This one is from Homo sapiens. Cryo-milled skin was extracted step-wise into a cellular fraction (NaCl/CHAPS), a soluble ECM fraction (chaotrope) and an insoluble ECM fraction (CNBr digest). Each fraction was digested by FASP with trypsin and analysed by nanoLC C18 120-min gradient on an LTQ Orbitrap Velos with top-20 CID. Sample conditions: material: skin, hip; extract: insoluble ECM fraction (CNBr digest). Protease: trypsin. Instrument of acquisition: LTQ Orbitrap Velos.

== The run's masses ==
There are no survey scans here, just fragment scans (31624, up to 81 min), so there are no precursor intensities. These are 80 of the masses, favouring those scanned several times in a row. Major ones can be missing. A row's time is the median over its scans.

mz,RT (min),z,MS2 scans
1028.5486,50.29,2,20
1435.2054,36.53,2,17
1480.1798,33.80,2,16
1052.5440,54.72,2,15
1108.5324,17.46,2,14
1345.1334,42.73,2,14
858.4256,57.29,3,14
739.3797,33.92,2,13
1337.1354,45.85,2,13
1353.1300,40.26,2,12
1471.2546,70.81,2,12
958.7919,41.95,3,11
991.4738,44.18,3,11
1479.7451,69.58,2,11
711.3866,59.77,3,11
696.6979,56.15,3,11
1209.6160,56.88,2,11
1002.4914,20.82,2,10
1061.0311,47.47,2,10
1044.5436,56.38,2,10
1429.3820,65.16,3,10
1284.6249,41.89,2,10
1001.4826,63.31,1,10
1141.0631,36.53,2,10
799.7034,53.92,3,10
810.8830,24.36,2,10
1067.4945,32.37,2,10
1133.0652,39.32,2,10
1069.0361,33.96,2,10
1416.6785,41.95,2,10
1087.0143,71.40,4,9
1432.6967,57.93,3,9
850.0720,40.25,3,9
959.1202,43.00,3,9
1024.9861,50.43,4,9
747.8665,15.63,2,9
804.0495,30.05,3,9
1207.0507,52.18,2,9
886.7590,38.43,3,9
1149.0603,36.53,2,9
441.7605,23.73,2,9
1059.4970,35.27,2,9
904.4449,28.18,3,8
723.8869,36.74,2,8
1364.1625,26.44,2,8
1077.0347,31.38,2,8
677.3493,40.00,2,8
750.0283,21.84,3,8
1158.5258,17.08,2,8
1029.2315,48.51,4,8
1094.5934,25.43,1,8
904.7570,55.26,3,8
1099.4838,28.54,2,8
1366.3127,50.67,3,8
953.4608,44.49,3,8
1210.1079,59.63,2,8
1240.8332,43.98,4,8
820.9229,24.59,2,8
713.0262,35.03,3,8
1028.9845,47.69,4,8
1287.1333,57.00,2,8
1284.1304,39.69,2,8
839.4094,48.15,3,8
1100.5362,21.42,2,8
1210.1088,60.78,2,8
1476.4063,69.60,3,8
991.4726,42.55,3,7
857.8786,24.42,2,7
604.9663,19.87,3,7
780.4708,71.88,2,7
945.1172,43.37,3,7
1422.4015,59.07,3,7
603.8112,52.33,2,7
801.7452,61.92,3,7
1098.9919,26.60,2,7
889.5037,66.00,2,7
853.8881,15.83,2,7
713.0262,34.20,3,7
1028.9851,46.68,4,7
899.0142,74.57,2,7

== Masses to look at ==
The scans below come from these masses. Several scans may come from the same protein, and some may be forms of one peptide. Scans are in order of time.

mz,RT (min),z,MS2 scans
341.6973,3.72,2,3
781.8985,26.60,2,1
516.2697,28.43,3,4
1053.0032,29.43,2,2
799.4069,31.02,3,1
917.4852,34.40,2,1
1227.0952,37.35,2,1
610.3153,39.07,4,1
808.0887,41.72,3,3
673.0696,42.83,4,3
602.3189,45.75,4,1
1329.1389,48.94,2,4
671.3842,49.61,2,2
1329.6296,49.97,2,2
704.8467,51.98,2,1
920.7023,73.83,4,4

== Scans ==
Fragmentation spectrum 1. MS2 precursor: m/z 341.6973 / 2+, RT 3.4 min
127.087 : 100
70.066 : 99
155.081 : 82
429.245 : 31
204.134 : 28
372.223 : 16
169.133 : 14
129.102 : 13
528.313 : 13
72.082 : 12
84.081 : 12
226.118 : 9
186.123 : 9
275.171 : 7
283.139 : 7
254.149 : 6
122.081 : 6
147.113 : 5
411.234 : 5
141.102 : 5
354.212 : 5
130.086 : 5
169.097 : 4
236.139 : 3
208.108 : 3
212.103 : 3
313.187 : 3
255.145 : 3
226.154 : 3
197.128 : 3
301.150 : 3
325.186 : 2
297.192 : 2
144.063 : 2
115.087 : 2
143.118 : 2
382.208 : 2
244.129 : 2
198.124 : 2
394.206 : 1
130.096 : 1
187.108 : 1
Candidate: GPVGPAGK - firm, 99%
Protein: Collagen alpha-1(I) chain (COL1A1, P02452) (or a close relative)
Matched peaks: 70.066: P immonium, 72.082: V immonium, 84.081: K-NH3 immonium, 127.087: a2, 129.102: y1-H2O, 130.086: y1-NH3, 141.102: int PA-CO, 147.113: y1, 155.081: b2, 169.097: int PA, 169.133: int PV-CO, 186.123: y2-H2O, 187.108: y2-NH3, 197.128: int PV, 204.134: y2, 226.118: int GPA, 226.154: a3, 236.139: b3-H2O, 254.149: b3, 275.171: y3, 283.139: int GPAG, 313.187: y7^2+, 325.186: int VGPA, 354.212: y4-H2O, 372.223: y4, 429.245: y5, 528.313: y6

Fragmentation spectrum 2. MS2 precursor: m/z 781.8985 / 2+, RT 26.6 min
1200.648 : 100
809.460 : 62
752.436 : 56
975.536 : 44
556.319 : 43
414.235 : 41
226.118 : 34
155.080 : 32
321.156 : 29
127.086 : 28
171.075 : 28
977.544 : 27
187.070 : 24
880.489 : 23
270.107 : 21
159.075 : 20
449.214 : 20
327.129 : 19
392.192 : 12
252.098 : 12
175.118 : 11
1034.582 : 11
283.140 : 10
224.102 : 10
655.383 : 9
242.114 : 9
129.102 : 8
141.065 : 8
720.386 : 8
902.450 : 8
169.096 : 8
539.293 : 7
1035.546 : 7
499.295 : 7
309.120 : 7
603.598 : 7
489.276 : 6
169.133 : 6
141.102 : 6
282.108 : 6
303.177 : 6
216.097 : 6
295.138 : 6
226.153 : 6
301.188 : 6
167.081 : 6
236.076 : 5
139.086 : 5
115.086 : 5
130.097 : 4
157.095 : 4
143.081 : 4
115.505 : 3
Candidate: GETGP(+15.99)AGPAGPVGPVGAR - fair, 75%
Protein: Collagen alpha-1(I) chain (COL1A1, P02452), if the peptide is right
Matched peaks: 159.075: a2, 175.118: y1, 187.070: b2, 226.118: int AGP, 242.114: int GP(+15.99)A, 270.107: b3-H2O, 283.140: int GPAG, 303.177: y3, 327.129: b4-H2O, 489.276: y11^2+, 499.295: y5, 539.293: y6-NH3, 556.319: y6, 655.383: y7, 752.436: y8, 809.460: y9, 880.489: y10, 977.544: y11, 1034.582: y12

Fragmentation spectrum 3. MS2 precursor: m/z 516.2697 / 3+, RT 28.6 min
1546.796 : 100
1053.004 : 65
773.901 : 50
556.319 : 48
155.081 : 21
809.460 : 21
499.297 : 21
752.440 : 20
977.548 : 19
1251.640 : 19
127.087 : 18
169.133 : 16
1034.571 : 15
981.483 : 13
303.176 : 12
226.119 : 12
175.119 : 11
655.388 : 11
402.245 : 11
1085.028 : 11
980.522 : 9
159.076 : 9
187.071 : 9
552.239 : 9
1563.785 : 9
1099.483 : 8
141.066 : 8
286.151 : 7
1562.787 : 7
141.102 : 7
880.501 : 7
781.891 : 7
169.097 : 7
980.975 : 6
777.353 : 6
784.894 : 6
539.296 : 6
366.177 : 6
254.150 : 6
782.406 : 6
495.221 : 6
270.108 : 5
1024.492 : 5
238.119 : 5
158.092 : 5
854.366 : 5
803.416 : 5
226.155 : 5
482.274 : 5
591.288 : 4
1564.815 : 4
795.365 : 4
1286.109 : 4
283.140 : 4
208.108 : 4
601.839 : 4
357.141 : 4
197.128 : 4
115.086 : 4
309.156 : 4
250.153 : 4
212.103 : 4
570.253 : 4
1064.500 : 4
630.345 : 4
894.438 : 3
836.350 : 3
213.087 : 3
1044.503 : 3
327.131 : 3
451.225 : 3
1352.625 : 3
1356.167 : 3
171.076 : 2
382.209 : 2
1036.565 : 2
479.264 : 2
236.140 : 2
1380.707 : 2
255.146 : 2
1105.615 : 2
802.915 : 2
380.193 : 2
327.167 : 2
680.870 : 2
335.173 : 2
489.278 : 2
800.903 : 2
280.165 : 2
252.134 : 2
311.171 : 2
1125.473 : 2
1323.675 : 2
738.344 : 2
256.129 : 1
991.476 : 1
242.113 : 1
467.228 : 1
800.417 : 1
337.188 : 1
Candidate: GETGPAGPAGPVGPVGAR - firm, 99%
Protein: Collagen alpha-1(I) chain (COL1A1, P02452)
Matched peaks: 158.092: y1-NH3, 159.076: a2, 175.119: y1, 187.071: b2, 226.119: int GPA, 238.119: int TGP-H2O, 250.153: y5^2+, 254.150: int GPV, 256.129: int TGP, 270.108: b3-H2O, 283.140: int GPAG, 286.151: y3-NH3, 303.176: y3, 311.171: int GPVG, 327.131: b4-H2O, 327.167: int TGPA, 402.245: y4, 479.264: int PAGPVG, 482.274: y5-NH3, 489.278: y11^2+, 495.221: b6-H2O, 499.297: y5, 539.296: y6-NH3, 552.239: b7-H2O, 556.319: y6, 570.253: b7, 601.839: y14^2+, 630.345: y15^2+, 655.388: y7, 680.870: y16^2+, 738.344: b9, 752.440: y8, 773.901: precursor^2+, 777.353: b10-H2O, 795.365: b10, 809.460: y9, 880.501: y10, 977.548: y11, 991.476: b12, 1034.571: y12, 1105.615: y13, 1546.796: precursor

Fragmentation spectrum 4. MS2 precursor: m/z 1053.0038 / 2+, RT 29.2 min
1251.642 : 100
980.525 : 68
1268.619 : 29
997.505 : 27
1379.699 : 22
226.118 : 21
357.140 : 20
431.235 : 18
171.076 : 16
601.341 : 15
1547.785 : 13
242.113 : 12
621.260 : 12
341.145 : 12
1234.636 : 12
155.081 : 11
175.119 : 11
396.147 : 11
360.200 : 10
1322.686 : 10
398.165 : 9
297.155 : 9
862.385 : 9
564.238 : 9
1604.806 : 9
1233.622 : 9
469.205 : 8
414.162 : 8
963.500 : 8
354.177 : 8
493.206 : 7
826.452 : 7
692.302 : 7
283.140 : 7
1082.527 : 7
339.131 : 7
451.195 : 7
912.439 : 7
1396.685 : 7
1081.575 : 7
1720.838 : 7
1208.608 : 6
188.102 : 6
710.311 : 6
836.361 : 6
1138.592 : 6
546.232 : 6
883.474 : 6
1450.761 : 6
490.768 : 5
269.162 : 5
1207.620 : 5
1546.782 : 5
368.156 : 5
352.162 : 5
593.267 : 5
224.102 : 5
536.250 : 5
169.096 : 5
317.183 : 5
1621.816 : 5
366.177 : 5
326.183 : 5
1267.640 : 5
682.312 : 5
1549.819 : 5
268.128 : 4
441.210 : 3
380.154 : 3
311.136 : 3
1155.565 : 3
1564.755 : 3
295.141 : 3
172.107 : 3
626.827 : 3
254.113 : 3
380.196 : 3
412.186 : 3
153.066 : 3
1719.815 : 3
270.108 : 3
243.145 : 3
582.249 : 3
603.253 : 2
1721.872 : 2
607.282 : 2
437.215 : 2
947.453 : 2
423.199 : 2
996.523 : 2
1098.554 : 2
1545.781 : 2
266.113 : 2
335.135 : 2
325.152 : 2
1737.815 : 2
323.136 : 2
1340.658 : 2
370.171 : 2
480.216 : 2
Candidate: no peptide assigned

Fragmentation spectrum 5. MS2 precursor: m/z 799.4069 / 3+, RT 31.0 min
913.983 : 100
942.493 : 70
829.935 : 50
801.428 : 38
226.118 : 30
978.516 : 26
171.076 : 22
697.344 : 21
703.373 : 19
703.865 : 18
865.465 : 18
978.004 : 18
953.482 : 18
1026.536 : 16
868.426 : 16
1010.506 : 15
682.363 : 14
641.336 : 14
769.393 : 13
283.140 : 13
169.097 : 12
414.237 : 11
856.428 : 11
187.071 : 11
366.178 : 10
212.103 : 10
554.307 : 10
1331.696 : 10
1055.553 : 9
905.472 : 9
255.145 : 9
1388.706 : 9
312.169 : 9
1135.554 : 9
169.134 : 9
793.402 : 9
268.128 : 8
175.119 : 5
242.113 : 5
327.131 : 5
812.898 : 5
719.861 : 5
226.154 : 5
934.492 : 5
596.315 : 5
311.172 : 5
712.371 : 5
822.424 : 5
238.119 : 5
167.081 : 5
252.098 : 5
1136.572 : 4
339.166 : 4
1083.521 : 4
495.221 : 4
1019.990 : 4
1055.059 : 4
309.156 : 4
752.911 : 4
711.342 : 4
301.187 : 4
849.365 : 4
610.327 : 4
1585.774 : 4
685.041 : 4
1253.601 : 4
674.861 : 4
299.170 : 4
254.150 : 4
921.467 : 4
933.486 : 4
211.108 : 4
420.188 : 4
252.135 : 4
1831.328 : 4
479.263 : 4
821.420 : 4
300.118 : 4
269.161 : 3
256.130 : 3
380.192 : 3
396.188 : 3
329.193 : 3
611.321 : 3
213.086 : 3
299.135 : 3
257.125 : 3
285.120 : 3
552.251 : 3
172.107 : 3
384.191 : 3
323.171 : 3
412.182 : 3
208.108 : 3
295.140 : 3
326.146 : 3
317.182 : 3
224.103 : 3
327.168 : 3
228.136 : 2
Candidate: no reliable match

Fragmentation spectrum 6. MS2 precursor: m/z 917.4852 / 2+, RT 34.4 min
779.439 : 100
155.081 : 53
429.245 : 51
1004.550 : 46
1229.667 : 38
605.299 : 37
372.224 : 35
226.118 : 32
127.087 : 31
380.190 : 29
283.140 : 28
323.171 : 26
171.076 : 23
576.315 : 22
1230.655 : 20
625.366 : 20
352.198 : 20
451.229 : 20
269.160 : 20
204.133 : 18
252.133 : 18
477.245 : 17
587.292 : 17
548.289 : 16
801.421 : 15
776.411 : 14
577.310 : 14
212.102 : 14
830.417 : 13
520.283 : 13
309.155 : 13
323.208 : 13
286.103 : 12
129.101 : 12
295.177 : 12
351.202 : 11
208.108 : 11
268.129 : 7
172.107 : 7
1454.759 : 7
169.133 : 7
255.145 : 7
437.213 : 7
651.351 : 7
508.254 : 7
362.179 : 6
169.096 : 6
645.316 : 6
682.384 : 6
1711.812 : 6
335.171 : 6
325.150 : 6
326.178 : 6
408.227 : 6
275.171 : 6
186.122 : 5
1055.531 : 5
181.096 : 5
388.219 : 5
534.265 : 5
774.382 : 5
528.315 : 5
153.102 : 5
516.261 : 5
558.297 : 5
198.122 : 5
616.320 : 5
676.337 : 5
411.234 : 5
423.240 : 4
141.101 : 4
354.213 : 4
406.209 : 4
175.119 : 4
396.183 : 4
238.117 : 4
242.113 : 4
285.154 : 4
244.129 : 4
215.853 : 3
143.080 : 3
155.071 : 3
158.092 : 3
Against scan 1, this peptide measures about 1151.58 Da heavier. The peaks in common include scan 1's b2, y2, y3, y4, y5 and y6.
Candidate: GPAGPPGAPGAPGAPGPVGPAGK - firm, 99%
Protein: Collagen alpha-1(I) chain (COL1A1, P02452)
Matched peaks: 127.087: a2, 129.101: y1-H2O, 141.101: int PA-CO, 155.081: b2, 169.096: int PA, 186.122: y2-H2O, 198.122: a3, 204.133: y2, 208.108: b3-H2O, 226.118: b3, 252.133: int GPP, 255.145: a4, 275.171: y3, 283.140: b4, 309.155: int GPPG, 323.171: int PAGP, 351.202: int PGPV, 352.198: a5, 354.213: y4-H2O, 362.179: b5-H2O, 372.224: y4, 380.190: b5, 429.245: y5, 451.229: int PGAPGA, 477.245: b6, 516.261: b7-H2O, 528.315: y6, 534.265: b7, 558.297: y14-NH3^2+, 577.310: a8, 587.292: b8-H2O, 605.299: b8, 625.366: y7, 682.384: y8, 776.411: y19^2+, 779.439: y9, 830.417: b11, 1004.550: y12, 1055.531: b14, 1229.667: y15, 1454.759: y18

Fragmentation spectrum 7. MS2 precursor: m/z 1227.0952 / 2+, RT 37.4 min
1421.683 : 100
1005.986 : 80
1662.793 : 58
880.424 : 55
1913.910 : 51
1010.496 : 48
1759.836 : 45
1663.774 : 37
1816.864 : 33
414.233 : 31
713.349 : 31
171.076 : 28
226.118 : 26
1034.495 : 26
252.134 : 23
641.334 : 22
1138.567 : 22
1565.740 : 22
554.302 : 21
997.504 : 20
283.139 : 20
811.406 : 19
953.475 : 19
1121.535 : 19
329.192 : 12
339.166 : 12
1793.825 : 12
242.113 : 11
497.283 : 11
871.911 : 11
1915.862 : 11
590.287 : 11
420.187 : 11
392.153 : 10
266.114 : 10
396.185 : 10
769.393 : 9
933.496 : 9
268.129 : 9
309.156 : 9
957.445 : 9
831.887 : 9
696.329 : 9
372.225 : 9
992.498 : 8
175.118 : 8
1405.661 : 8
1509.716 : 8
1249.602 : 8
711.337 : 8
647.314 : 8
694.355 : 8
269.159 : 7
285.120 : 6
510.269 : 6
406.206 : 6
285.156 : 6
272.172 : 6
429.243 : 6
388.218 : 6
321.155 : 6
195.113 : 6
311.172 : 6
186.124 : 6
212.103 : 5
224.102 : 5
Candidate: SGLQGPPGPPGSPGEQGPSGASGPAGPR - firm, 99%
Protein: Collagen alpha-1(I) chain (COL1A1, P02452)
Matched peaks: 175.118: y1, 195.113: int PP, 224.102: int PGS-H2O, 226.118: int GPA, 242.113: int PGS, 252.134: int GPP, 272.172: y2, 283.139: int QGP, 309.156: int GPPG, 329.192: y3, 339.166: int PPGS, 396.185: int PGSPG, 406.206: int PGPPG, 497.283: y5, 554.302: y6, 641.334: y7, 694.355: b8, 711.337: y16^2+, 769.393: y9, 831.887: y19^2+, 871.911: y20-NH3^2+, 880.424: y20^2+, 953.475: y11, 957.445: y22^2+, 992.498: y12-H2O, 1005.986: y23^2+, 1010.496: y12, 1034.495: y24^2+, 1121.535: y13-NH3, 1138.567: y13, 1249.602: y14-H2O, 1421.683: y16, 1565.740: y18, 1662.793: y19, 1759.836: y20, 1816.864: y21, 1913.910: y22

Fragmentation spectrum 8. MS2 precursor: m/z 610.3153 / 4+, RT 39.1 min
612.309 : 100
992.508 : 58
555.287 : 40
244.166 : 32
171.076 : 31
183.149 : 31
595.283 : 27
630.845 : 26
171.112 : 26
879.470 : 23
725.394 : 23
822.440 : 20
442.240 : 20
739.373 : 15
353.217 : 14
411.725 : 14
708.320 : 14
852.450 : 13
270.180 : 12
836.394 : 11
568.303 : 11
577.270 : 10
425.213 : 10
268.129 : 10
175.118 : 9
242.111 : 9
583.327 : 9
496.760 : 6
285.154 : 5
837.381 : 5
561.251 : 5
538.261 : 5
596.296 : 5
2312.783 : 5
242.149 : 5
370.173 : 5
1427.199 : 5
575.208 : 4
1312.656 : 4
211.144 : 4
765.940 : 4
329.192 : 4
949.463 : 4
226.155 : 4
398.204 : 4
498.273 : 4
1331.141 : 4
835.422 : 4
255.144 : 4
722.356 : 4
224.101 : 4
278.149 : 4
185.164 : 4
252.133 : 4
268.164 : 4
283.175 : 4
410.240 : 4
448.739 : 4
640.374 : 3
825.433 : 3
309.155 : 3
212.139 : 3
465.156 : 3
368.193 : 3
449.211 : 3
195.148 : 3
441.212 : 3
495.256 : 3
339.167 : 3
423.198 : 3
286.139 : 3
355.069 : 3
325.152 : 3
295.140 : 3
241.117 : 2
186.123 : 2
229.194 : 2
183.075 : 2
Candidate: GPPGSAGAPGKDGLNGLP(+15.99)GPIGP(+15.99)P(+15.99)GPR - fair, 75%
Protein: Collagen alpha-1(I) chain (COL1A1, P02452), if the peptide is right
Matched peaks: 171.076: int P(+15.99)G, 171.112: int GL, 175.118: y1, 183.149: int PI-CO, 186.123: int GK, 211.144: int PI, 224.101: int PGS-H2O, 242.111: int PGS, 252.133: b3, 255.144: y2-NH3, 268.129: int P(+15.99)GP, 268.164: int GPI, 278.149: y5^2+, 283.175: int PGK, 285.154: int GLN, 286.139: int DGL, 309.155: b4, 329.192: y3, 339.167: int PPGS, 370.173: int PGSAG, 398.204: int PGKD, 411.725: y8^2+, 425.213: y4-NH3, 442.240: y4, 449.211: b6-H2O, 496.760: y10^2+, 538.261: y5-NH3, 555.287: y5, 568.303: int PGKDGL, 577.270: b8-H2O, 595.283: b8, 612.309: y6, 725.394: y7, 822.440: y8, 879.470: y9, 992.508: y10

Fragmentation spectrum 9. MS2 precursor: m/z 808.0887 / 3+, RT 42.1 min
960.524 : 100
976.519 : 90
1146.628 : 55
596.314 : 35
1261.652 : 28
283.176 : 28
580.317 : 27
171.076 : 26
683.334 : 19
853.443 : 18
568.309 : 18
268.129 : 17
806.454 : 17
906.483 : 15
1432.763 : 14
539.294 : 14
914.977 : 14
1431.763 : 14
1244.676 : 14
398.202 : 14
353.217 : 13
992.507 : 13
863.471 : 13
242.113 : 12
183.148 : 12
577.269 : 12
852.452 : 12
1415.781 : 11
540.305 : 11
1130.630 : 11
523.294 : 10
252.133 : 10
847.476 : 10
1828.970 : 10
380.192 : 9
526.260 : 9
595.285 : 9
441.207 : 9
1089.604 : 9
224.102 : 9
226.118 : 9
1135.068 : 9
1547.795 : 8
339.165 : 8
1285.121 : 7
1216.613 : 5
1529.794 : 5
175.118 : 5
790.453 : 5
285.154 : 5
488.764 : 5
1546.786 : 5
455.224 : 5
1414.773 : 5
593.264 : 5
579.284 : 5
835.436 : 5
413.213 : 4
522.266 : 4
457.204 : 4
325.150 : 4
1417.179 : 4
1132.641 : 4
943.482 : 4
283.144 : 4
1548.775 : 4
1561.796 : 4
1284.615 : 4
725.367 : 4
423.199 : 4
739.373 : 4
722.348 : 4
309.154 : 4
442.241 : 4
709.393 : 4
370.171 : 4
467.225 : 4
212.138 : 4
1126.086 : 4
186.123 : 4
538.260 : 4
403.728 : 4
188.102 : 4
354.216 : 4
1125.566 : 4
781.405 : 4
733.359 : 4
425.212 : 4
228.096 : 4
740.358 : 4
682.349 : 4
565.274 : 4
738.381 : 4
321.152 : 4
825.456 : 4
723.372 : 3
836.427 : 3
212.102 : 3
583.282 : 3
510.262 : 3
Candidate: GPPGSAGAP(+15.99)GKDGLNGLPGPIGPP(+15.99)GPR - tentative, 40%; or GP(+15.99)PGSAGAPGKDGLNGLPGPIGPP(+15.99)GPR - speculative, 10%; or GPP(+15.99)GSAGAPGKDGLNGLPGPIGPP(+15.99)GPR - speculative, 5%
Positional isomers that this scan does not fully resolve.
Protein: Collagen alpha-1(I) chain (COL1A1, P02452), if the peptide is right
Matched peaks, assuming the first: 175.118: y1, 224.102: int PGS-H2O, 242.113: int PGS, 252.133: b3, 268.129: int GPP(+15.99), 285.154: int GLN, 309.154: b4, 325.150: int GPP(+15.99)G, 339.165: int PPGS, 370.171: int PGSAG, 403.728: y8^2+, 425.212: y4-NH3, 441.207: int PGSAGA, 442.241: y4, 467.225: b6, 522.266: y5-NH3, 539.294: y5, 577.269: b8-H2O, 579.284: y6-NH3, 595.285: b8, 596.314: y6, 709.393: y7, 806.454: y8, 863.471: y9, 960.524: y10, 1126.086: y25-NH3^2+, 1130.630: y12, 1244.676: y13, 1414.773: y15, 1529.794: y16

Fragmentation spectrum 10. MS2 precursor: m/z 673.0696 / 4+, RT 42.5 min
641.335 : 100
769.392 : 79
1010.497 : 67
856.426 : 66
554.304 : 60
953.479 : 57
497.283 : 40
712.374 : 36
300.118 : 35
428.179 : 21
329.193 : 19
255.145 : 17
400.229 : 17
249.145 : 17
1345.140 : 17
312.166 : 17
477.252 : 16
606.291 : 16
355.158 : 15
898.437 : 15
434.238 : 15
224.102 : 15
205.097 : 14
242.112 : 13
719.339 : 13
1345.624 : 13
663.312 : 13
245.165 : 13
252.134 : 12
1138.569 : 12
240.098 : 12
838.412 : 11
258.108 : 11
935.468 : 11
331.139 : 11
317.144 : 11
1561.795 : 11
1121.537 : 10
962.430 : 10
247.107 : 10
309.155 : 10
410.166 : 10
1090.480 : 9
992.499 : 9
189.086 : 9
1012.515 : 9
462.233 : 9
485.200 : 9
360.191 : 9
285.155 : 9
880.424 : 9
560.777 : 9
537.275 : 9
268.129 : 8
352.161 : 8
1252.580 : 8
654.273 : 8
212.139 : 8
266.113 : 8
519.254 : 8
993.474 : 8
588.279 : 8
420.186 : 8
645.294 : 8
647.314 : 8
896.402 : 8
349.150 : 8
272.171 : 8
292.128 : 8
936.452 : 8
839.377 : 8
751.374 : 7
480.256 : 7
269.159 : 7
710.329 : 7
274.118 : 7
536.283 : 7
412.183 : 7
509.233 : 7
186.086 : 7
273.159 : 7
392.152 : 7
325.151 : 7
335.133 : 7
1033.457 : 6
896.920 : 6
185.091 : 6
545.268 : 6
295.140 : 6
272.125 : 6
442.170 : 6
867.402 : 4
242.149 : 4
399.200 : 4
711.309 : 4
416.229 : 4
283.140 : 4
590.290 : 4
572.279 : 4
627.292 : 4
Relative to scan 7, the neutral mass is about 236.07 Da heavier. The peaks in common include that scan's y3, y5, y6, y7, y9, y11, y12 and y13.
Candidate: GFSGLQGPPGPP(+15.99)GSP(+15.99)GEQGPSGASGPAGPR - fair, 70%
Protein: Collagen alpha-1(I) chain (COL1A1, P02452), if the peptide is right
Matched peaks: 185.091: int PS, 186.086: int QG, 205.097: b2, 224.102: int GPS-H2O, 240.098: int EQ-H2O, 242.112: int GPS, 242.149: int LQ, 249.145: y5^2+, 252.134: int GPP, 255.145: y2-NH3, 258.108: int EQ, 268.129: int GPP(+15.99), 272.171: y2, 274.118: b3-H2O, 283.140: int QGP, 292.128: b3, 300.118: int P(+15.99)GE, 309.155: int GPPG, 312.166: y3-NH3, 325.151: int GPP(+15.99)G, 329.193: y3, 331.139: b4-H2O, 349.150: b4, 355.158: int PP(+15.99)GS, 400.229: y4, 412.183: int EQGP, 428.179: int P(+15.99)GEQ, 434.238: a5, 462.233: b5, 480.256: y5-NH3, 485.200: int P(+15.99)GEQG, 497.283: y5, 509.233: int PGPP(+15.99)GS, 519.254: int PPGPP(+15.99)G, 537.275: y6-NH3, 554.304: y6, 560.777: y13-H2O^2+, 572.279: b6-H2O, 590.290: b6, 641.335: y7, 647.314: b7, 710.329: y16-H2O^2+, 712.374: y8, 719.339: y16^2+, 751.374: y9-H2O, 769.392: y9, 838.412: y10-H2O, 839.377: y19-NH3^2+, 856.426: y10, 880.424: b10-H2O, 898.437: b10, 935.468: y11-H2O, 936.452: y11-NH3, 953.479: y11, 992.499: y12-H2O, 993.474: y12-NH3, 1010.497: y12, 1121.537: y13-NH3, 1138.569: y13, 1252.580: b14

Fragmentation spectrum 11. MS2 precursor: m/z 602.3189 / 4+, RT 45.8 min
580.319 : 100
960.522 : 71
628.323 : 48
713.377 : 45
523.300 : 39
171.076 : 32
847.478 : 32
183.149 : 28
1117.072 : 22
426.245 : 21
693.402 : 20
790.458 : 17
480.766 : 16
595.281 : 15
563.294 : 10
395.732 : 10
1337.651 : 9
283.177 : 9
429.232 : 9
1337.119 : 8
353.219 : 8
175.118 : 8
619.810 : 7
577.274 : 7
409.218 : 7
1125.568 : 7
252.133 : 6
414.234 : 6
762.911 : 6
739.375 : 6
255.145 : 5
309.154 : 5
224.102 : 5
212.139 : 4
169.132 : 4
Candidate: GPPGSAGAPGKDGLNGLP(+15.99)GPIGPPGPR - tentative, 40%
Protein: Collagen alpha-1(I) chain (COL1A1, P02452), if the peptide is right
Matched peaks: 171.076: int P(+15.99)G, 175.118: y1, 252.133: b3, 255.145: y2-NH3, 283.177: int PGK, 309.154: b4, 395.732: y8^2+, 409.218: y4-NH3, 414.234: int KDGL, 426.245: y4, 480.766: y10^2+, 523.300: y5, 563.294: y6-NH3, 577.274: b8-H2O, 580.319: y6, 595.281: b8, 693.402: y7, 790.458: y8, 847.478: y9, 960.522: y10

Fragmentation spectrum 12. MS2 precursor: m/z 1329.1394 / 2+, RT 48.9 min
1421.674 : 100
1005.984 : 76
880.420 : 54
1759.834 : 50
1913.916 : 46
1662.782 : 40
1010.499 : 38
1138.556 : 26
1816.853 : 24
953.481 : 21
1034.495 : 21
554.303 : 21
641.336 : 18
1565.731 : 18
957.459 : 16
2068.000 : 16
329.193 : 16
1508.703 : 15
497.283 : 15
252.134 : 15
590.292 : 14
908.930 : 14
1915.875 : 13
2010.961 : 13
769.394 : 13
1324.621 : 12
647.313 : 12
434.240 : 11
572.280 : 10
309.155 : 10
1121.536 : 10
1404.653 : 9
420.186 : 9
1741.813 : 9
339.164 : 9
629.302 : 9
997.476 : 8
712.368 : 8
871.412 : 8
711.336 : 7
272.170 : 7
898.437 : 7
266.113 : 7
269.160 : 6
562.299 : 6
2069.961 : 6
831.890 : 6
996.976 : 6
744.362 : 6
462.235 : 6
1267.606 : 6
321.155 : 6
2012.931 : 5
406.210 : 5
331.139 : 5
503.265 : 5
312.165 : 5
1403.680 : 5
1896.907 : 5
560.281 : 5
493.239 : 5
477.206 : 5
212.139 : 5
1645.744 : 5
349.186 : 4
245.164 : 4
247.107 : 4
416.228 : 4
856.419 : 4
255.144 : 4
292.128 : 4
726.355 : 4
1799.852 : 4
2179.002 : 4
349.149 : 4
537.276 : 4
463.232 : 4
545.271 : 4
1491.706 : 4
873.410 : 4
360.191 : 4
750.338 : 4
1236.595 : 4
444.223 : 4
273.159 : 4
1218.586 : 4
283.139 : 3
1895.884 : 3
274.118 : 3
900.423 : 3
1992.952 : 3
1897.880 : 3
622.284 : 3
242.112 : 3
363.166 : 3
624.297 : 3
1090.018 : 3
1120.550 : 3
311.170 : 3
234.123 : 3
Compared with scan 7, this peptide measures about 204.09 Da heavier. Shared peaks include that scan's y19^2+, y20, y20^2+, y21, y22, y22^2+, y23^2+ and y24^2+. Moved by the same mass: scan 7's b8 to 898.437 (b10 here).
Candidate: GFSGLQGPPGPPGSPGEQGPSGASGPAGPR - firm, 99%
Protein: Collagen alpha-1(I) chain (COL1A1, P02452)
Matched peaks: 242.112: int PGS, 252.134: int GPP, 255.144: y2-NH3, 272.170: y2, 274.118: b3-H2O, 283.139: int QGP, 292.128: b3, 309.155: int GPPG, 312.165: y3-NH3, 321.155: a4, 329.193: y3, 331.139: b4-H2O, 339.164: int PPGS, 349.149: b4, 349.186: int PPGP, 406.210: int PGPPG, 434.240: a5, 444.223: b5-H2O, 462.235: b5, 493.239: int PGPPGS, 497.283: y5, 537.276: y6-NH3, 554.303: y6, 562.299: a6, 572.280: b6-H2O, 590.292: b6, 629.302: b7-H2O, 641.336: y7, 647.313: b7, 711.336: y16^2+, 712.368: y8, 726.355: b8-H2O, 744.362: b8, 769.394: y9, 831.890: y19^2+, 856.419: y10, 871.412: y20-H2O^2+, 880.420: y20^2+, 898.437: b10, 900.423: y21-NH3^2+, 908.930: y21^2+, 953.481: y11, 957.459: y22^2+, 996.976: y23-H2O^2+, 997.476: y23-NH3^2+, 1005.984: y23^2+, 1010.499: y12, 1034.495: y24^2+, 1090.018: y25-NH3^2+, 1120.550: y13-H2O, 1121.536: y13-NH3, 1138.556: y13, 1218.586: b14-H2O, 1236.595: b14, 1267.606: y14, 1324.621: y15, 1403.680: y16-H2O, 1404.653: y16-NH3, 1421.674: y16, 1508.703: y17, 1565.731: y18, 1645.744: y19-NH3, 1662.782: y19, 1741.813: y20-H2O, 1759.834: y20, 1816.853: y21, 1895.884: y22-H2O, 1913.916: y22, 1992.952: y23-H2O, 2010.961: y23, 2068.000: y24, 2179.002: y25-NH3

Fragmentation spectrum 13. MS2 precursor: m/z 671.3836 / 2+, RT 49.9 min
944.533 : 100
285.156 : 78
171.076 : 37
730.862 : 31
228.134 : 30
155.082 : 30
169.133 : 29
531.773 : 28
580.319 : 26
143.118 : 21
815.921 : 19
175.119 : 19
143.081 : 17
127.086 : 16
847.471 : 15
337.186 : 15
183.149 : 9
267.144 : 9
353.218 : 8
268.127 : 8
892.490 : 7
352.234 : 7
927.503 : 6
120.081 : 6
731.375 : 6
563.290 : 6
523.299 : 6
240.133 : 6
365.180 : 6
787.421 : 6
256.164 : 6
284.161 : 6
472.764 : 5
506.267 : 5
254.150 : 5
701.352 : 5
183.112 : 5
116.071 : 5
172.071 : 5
Candidate: LNGLPGPIGPPGPR - firm, 99%
Protein: Collagen alpha-1(I) chain (COL1A1, P02452)
Matched peaks: 127.086: int PG-CO, 155.082: int PG, 172.071: int NG, 175.119: y1, 228.134: b2, 267.144: b3-H2O, 268.127: b3-NH3, 285.156: b3, 472.764: y10^2+, 506.267: y5-NH3, 523.299: y5, 563.290: y6-NH3, 580.319: y6, 847.471: y9, 927.503: y10-NH3, 944.533: y10

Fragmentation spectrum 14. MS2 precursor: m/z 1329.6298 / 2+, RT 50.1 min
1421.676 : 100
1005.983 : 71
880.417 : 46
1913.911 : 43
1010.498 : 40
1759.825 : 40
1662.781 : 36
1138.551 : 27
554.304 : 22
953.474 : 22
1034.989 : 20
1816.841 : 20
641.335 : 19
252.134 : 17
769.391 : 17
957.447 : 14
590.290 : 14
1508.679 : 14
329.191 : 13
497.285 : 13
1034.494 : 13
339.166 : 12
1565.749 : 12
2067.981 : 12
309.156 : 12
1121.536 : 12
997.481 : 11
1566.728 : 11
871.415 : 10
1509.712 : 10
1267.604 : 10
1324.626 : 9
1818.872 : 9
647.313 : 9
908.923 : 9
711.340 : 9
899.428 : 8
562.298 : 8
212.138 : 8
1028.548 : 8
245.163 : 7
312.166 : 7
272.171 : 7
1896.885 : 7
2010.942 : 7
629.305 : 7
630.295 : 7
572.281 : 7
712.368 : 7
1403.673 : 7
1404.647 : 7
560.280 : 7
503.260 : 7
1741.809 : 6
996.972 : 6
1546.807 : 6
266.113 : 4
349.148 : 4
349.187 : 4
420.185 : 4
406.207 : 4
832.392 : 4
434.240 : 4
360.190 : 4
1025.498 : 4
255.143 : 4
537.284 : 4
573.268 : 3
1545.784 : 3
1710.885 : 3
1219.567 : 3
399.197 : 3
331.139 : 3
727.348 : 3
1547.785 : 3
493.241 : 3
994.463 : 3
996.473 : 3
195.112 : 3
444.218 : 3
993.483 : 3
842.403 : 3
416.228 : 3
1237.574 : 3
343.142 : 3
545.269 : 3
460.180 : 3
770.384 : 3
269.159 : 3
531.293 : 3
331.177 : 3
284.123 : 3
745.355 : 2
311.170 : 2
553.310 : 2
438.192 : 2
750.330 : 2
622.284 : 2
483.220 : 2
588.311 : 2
Candidate: GFSGLQ(+0.98)GPPGPPGSPGEQGPSGASGPAGPR - speculative, 35%; or GFSGLQGPPGPPGSPGEQGPSGASGPAGPR as its M+1 isotope - speculative, 5%
The 1 Da shift has two readings: isotope or deamidation.
Protein: Collagen alpha-1(I) chain (COL1A1, P02452), if the peptide is right
Matched peaks, assuming the first: 195.112: int PP, 252.134: int GPP, 255.143: y2-NH3, 272.171: y2, 284.123: int Q(+0.98)GP, 309.156: int GPPG, 312.166: y3-NH3, 329.191: y3, 331.139: b4-H2O, 339.166: int PPGS, 349.148: b4, 349.187: int PPGP, 406.207: int PGPPG, 444.218: b5-H2O, 493.241: int PGPPGS, 497.285: y5, 503.260: int PPGPPG, 537.284: y6-NH3, 554.304: y6, 573.268: b6-H2O, 630.295: b7-H2O, 641.335: y7, 711.340: y16^2+, 712.368: y8, 727.348: b8-H2O, 745.355: b8, 769.391: y9, 842.403: b9, 871.415: y20-H2O^2+, 880.417: y20^2+, 899.428: b10, 908.923: y21^2+, 953.474: y11, 957.447: y22^2+, 993.483: y12-NH3, 996.473: b11, 996.972: y23-H2O^2+, 997.481: y23-NH3^2+, 1005.983: y23^2+, 1010.498: y12, 1025.498: y24-H2O^2+, 1034.494: y24^2+, 1034.989: y24^2+ 13C, 1121.536: y13-NH3, 1138.551: y13, 1219.567: b14-H2O, 1237.574: b14, 1267.604: y14, 1324.626: y15, 1403.673: y16-H2O, 1404.647: y16-NH3, 1421.676: y16, 1508.679: y17, 1565.749: y18, 1662.781: y19, 1741.809: y20-H2O, 1759.825: y20, 1816.841: y21, 1896.885: y22-NH3, 1913.911: y22, 2010.942: y23, 2067.981: y24

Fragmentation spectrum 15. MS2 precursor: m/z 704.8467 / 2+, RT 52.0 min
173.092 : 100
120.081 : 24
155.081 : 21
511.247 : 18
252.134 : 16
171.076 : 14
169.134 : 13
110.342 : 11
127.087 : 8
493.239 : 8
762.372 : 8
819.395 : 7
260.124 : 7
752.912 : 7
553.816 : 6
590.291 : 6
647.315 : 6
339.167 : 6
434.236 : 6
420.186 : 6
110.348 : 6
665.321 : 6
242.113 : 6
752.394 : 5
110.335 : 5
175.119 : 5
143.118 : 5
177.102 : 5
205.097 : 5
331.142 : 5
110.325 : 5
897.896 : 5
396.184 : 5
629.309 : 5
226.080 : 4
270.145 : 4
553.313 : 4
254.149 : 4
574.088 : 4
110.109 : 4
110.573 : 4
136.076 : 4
Relative to scan 12, the neutral mass is about 1248.59 Da lighter. The peaks in common include scan 12's b6 and b7. Moved by the same mass: that scan's y16 to 173.092 (y2 here), y17 to 260.124 (y3 here), y20 to 511.247 (y6 here), y22 to 665.321 (y8 here), y23 to 762.372 (y9 here).
Candidate: GFSGLQGPPGPPGSPG - good, 90%
Protein: Collagen alpha-1(I) chain (COL1A1, P02452)
Matched peaks: 120.081: F immonium, 155.081: y2-H2O, 173.092: y2, 177.102: a2, 205.097: b2, 242.113: y3-H2O, 252.134: int GPP, 260.124: y3, 331.142: b4-H2O, 339.167: int PPGS, 396.184: y5-H2O, 493.239: y6-H2O, 511.247: y6, 590.291: b6, 629.309: b7-H2O, 647.315: b7, 665.321: y8, 762.372: y9, 819.395: y10

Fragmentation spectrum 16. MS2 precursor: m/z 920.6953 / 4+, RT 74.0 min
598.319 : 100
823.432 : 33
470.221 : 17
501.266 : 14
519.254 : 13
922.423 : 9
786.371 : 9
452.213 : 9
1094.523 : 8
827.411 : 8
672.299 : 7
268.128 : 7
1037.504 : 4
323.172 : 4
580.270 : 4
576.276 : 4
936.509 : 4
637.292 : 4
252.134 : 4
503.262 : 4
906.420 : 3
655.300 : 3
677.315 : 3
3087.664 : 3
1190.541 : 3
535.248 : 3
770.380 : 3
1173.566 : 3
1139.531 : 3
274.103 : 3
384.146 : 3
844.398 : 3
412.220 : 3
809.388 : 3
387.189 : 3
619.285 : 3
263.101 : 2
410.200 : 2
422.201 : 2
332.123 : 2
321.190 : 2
Candidate: not identified

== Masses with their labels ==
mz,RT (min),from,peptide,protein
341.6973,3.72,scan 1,GPVGPAGK,COL1A1 (or a close relative)
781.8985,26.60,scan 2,GETGP(+15.99)AGPAGPVGPVGAR (uncertain),"COL1A1, if the peptide is right"
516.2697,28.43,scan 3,GETGPAGPAGPVGPVGAR,COL1A1
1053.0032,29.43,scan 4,unassigned,-
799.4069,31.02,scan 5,unassigned,-
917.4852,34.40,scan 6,GPAGPPGAPGAPGAPGPVGPAGK,COL1A1
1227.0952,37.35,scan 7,SGLQGPPGPPGSPGEQGPSGASGPAGPR,COL1A1
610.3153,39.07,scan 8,GPPGSAGAPGKDGLNGLP(+15.99)GPIGP(+15.99)P(+15.99)GPR (uncertain),"COL1A1, if the peptide is right"
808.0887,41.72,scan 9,GPPGSAGAP(+15.99)GKDGLNGLPGPIGPP(+15.99)GPR (only a guess),"COL1A1, if the peptide is right"
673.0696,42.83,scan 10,GFSGLQGPPGPP(+15.99)GSP(+15.99)GEQGPSGASGPAGPR (uncertain),"COL1A1, if the peptide is right"
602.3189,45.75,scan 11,GPPGSAGAPGKDGLNGLP(+15.99)GPIGPPGPR (only a guess),"COL1A1, if the peptide is right"
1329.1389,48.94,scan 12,GFSGLQGPPGPPGSPGEQGPSGASGPAGPR,COL1A1
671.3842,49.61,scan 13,LNGLPGPIGPPGPR,COL1A1
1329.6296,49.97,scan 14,GFSGLQ(+0.98)GPPGPPGSPGEQGPSGASGPAGPR (only a guess),"COL1A1, if the peptide is right"
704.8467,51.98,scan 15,GFSGLQGPPGPPGSPG,COL1A1
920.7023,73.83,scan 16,unassigned,-

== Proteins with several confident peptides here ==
- Scans 1, 3, 6, 7, 12, 13 and 15: 7 peptides of Collagen alpha-1(I) chain (COL1A1, P02452). These scans cover residues 1040-1062, 1067-1084, 1112-1141 and 1155-1168 of its 1464 residues. 1 of the peptides could also come from a close relative. Scans 2, 8, 9, 10, 11 and 14 may belong here too.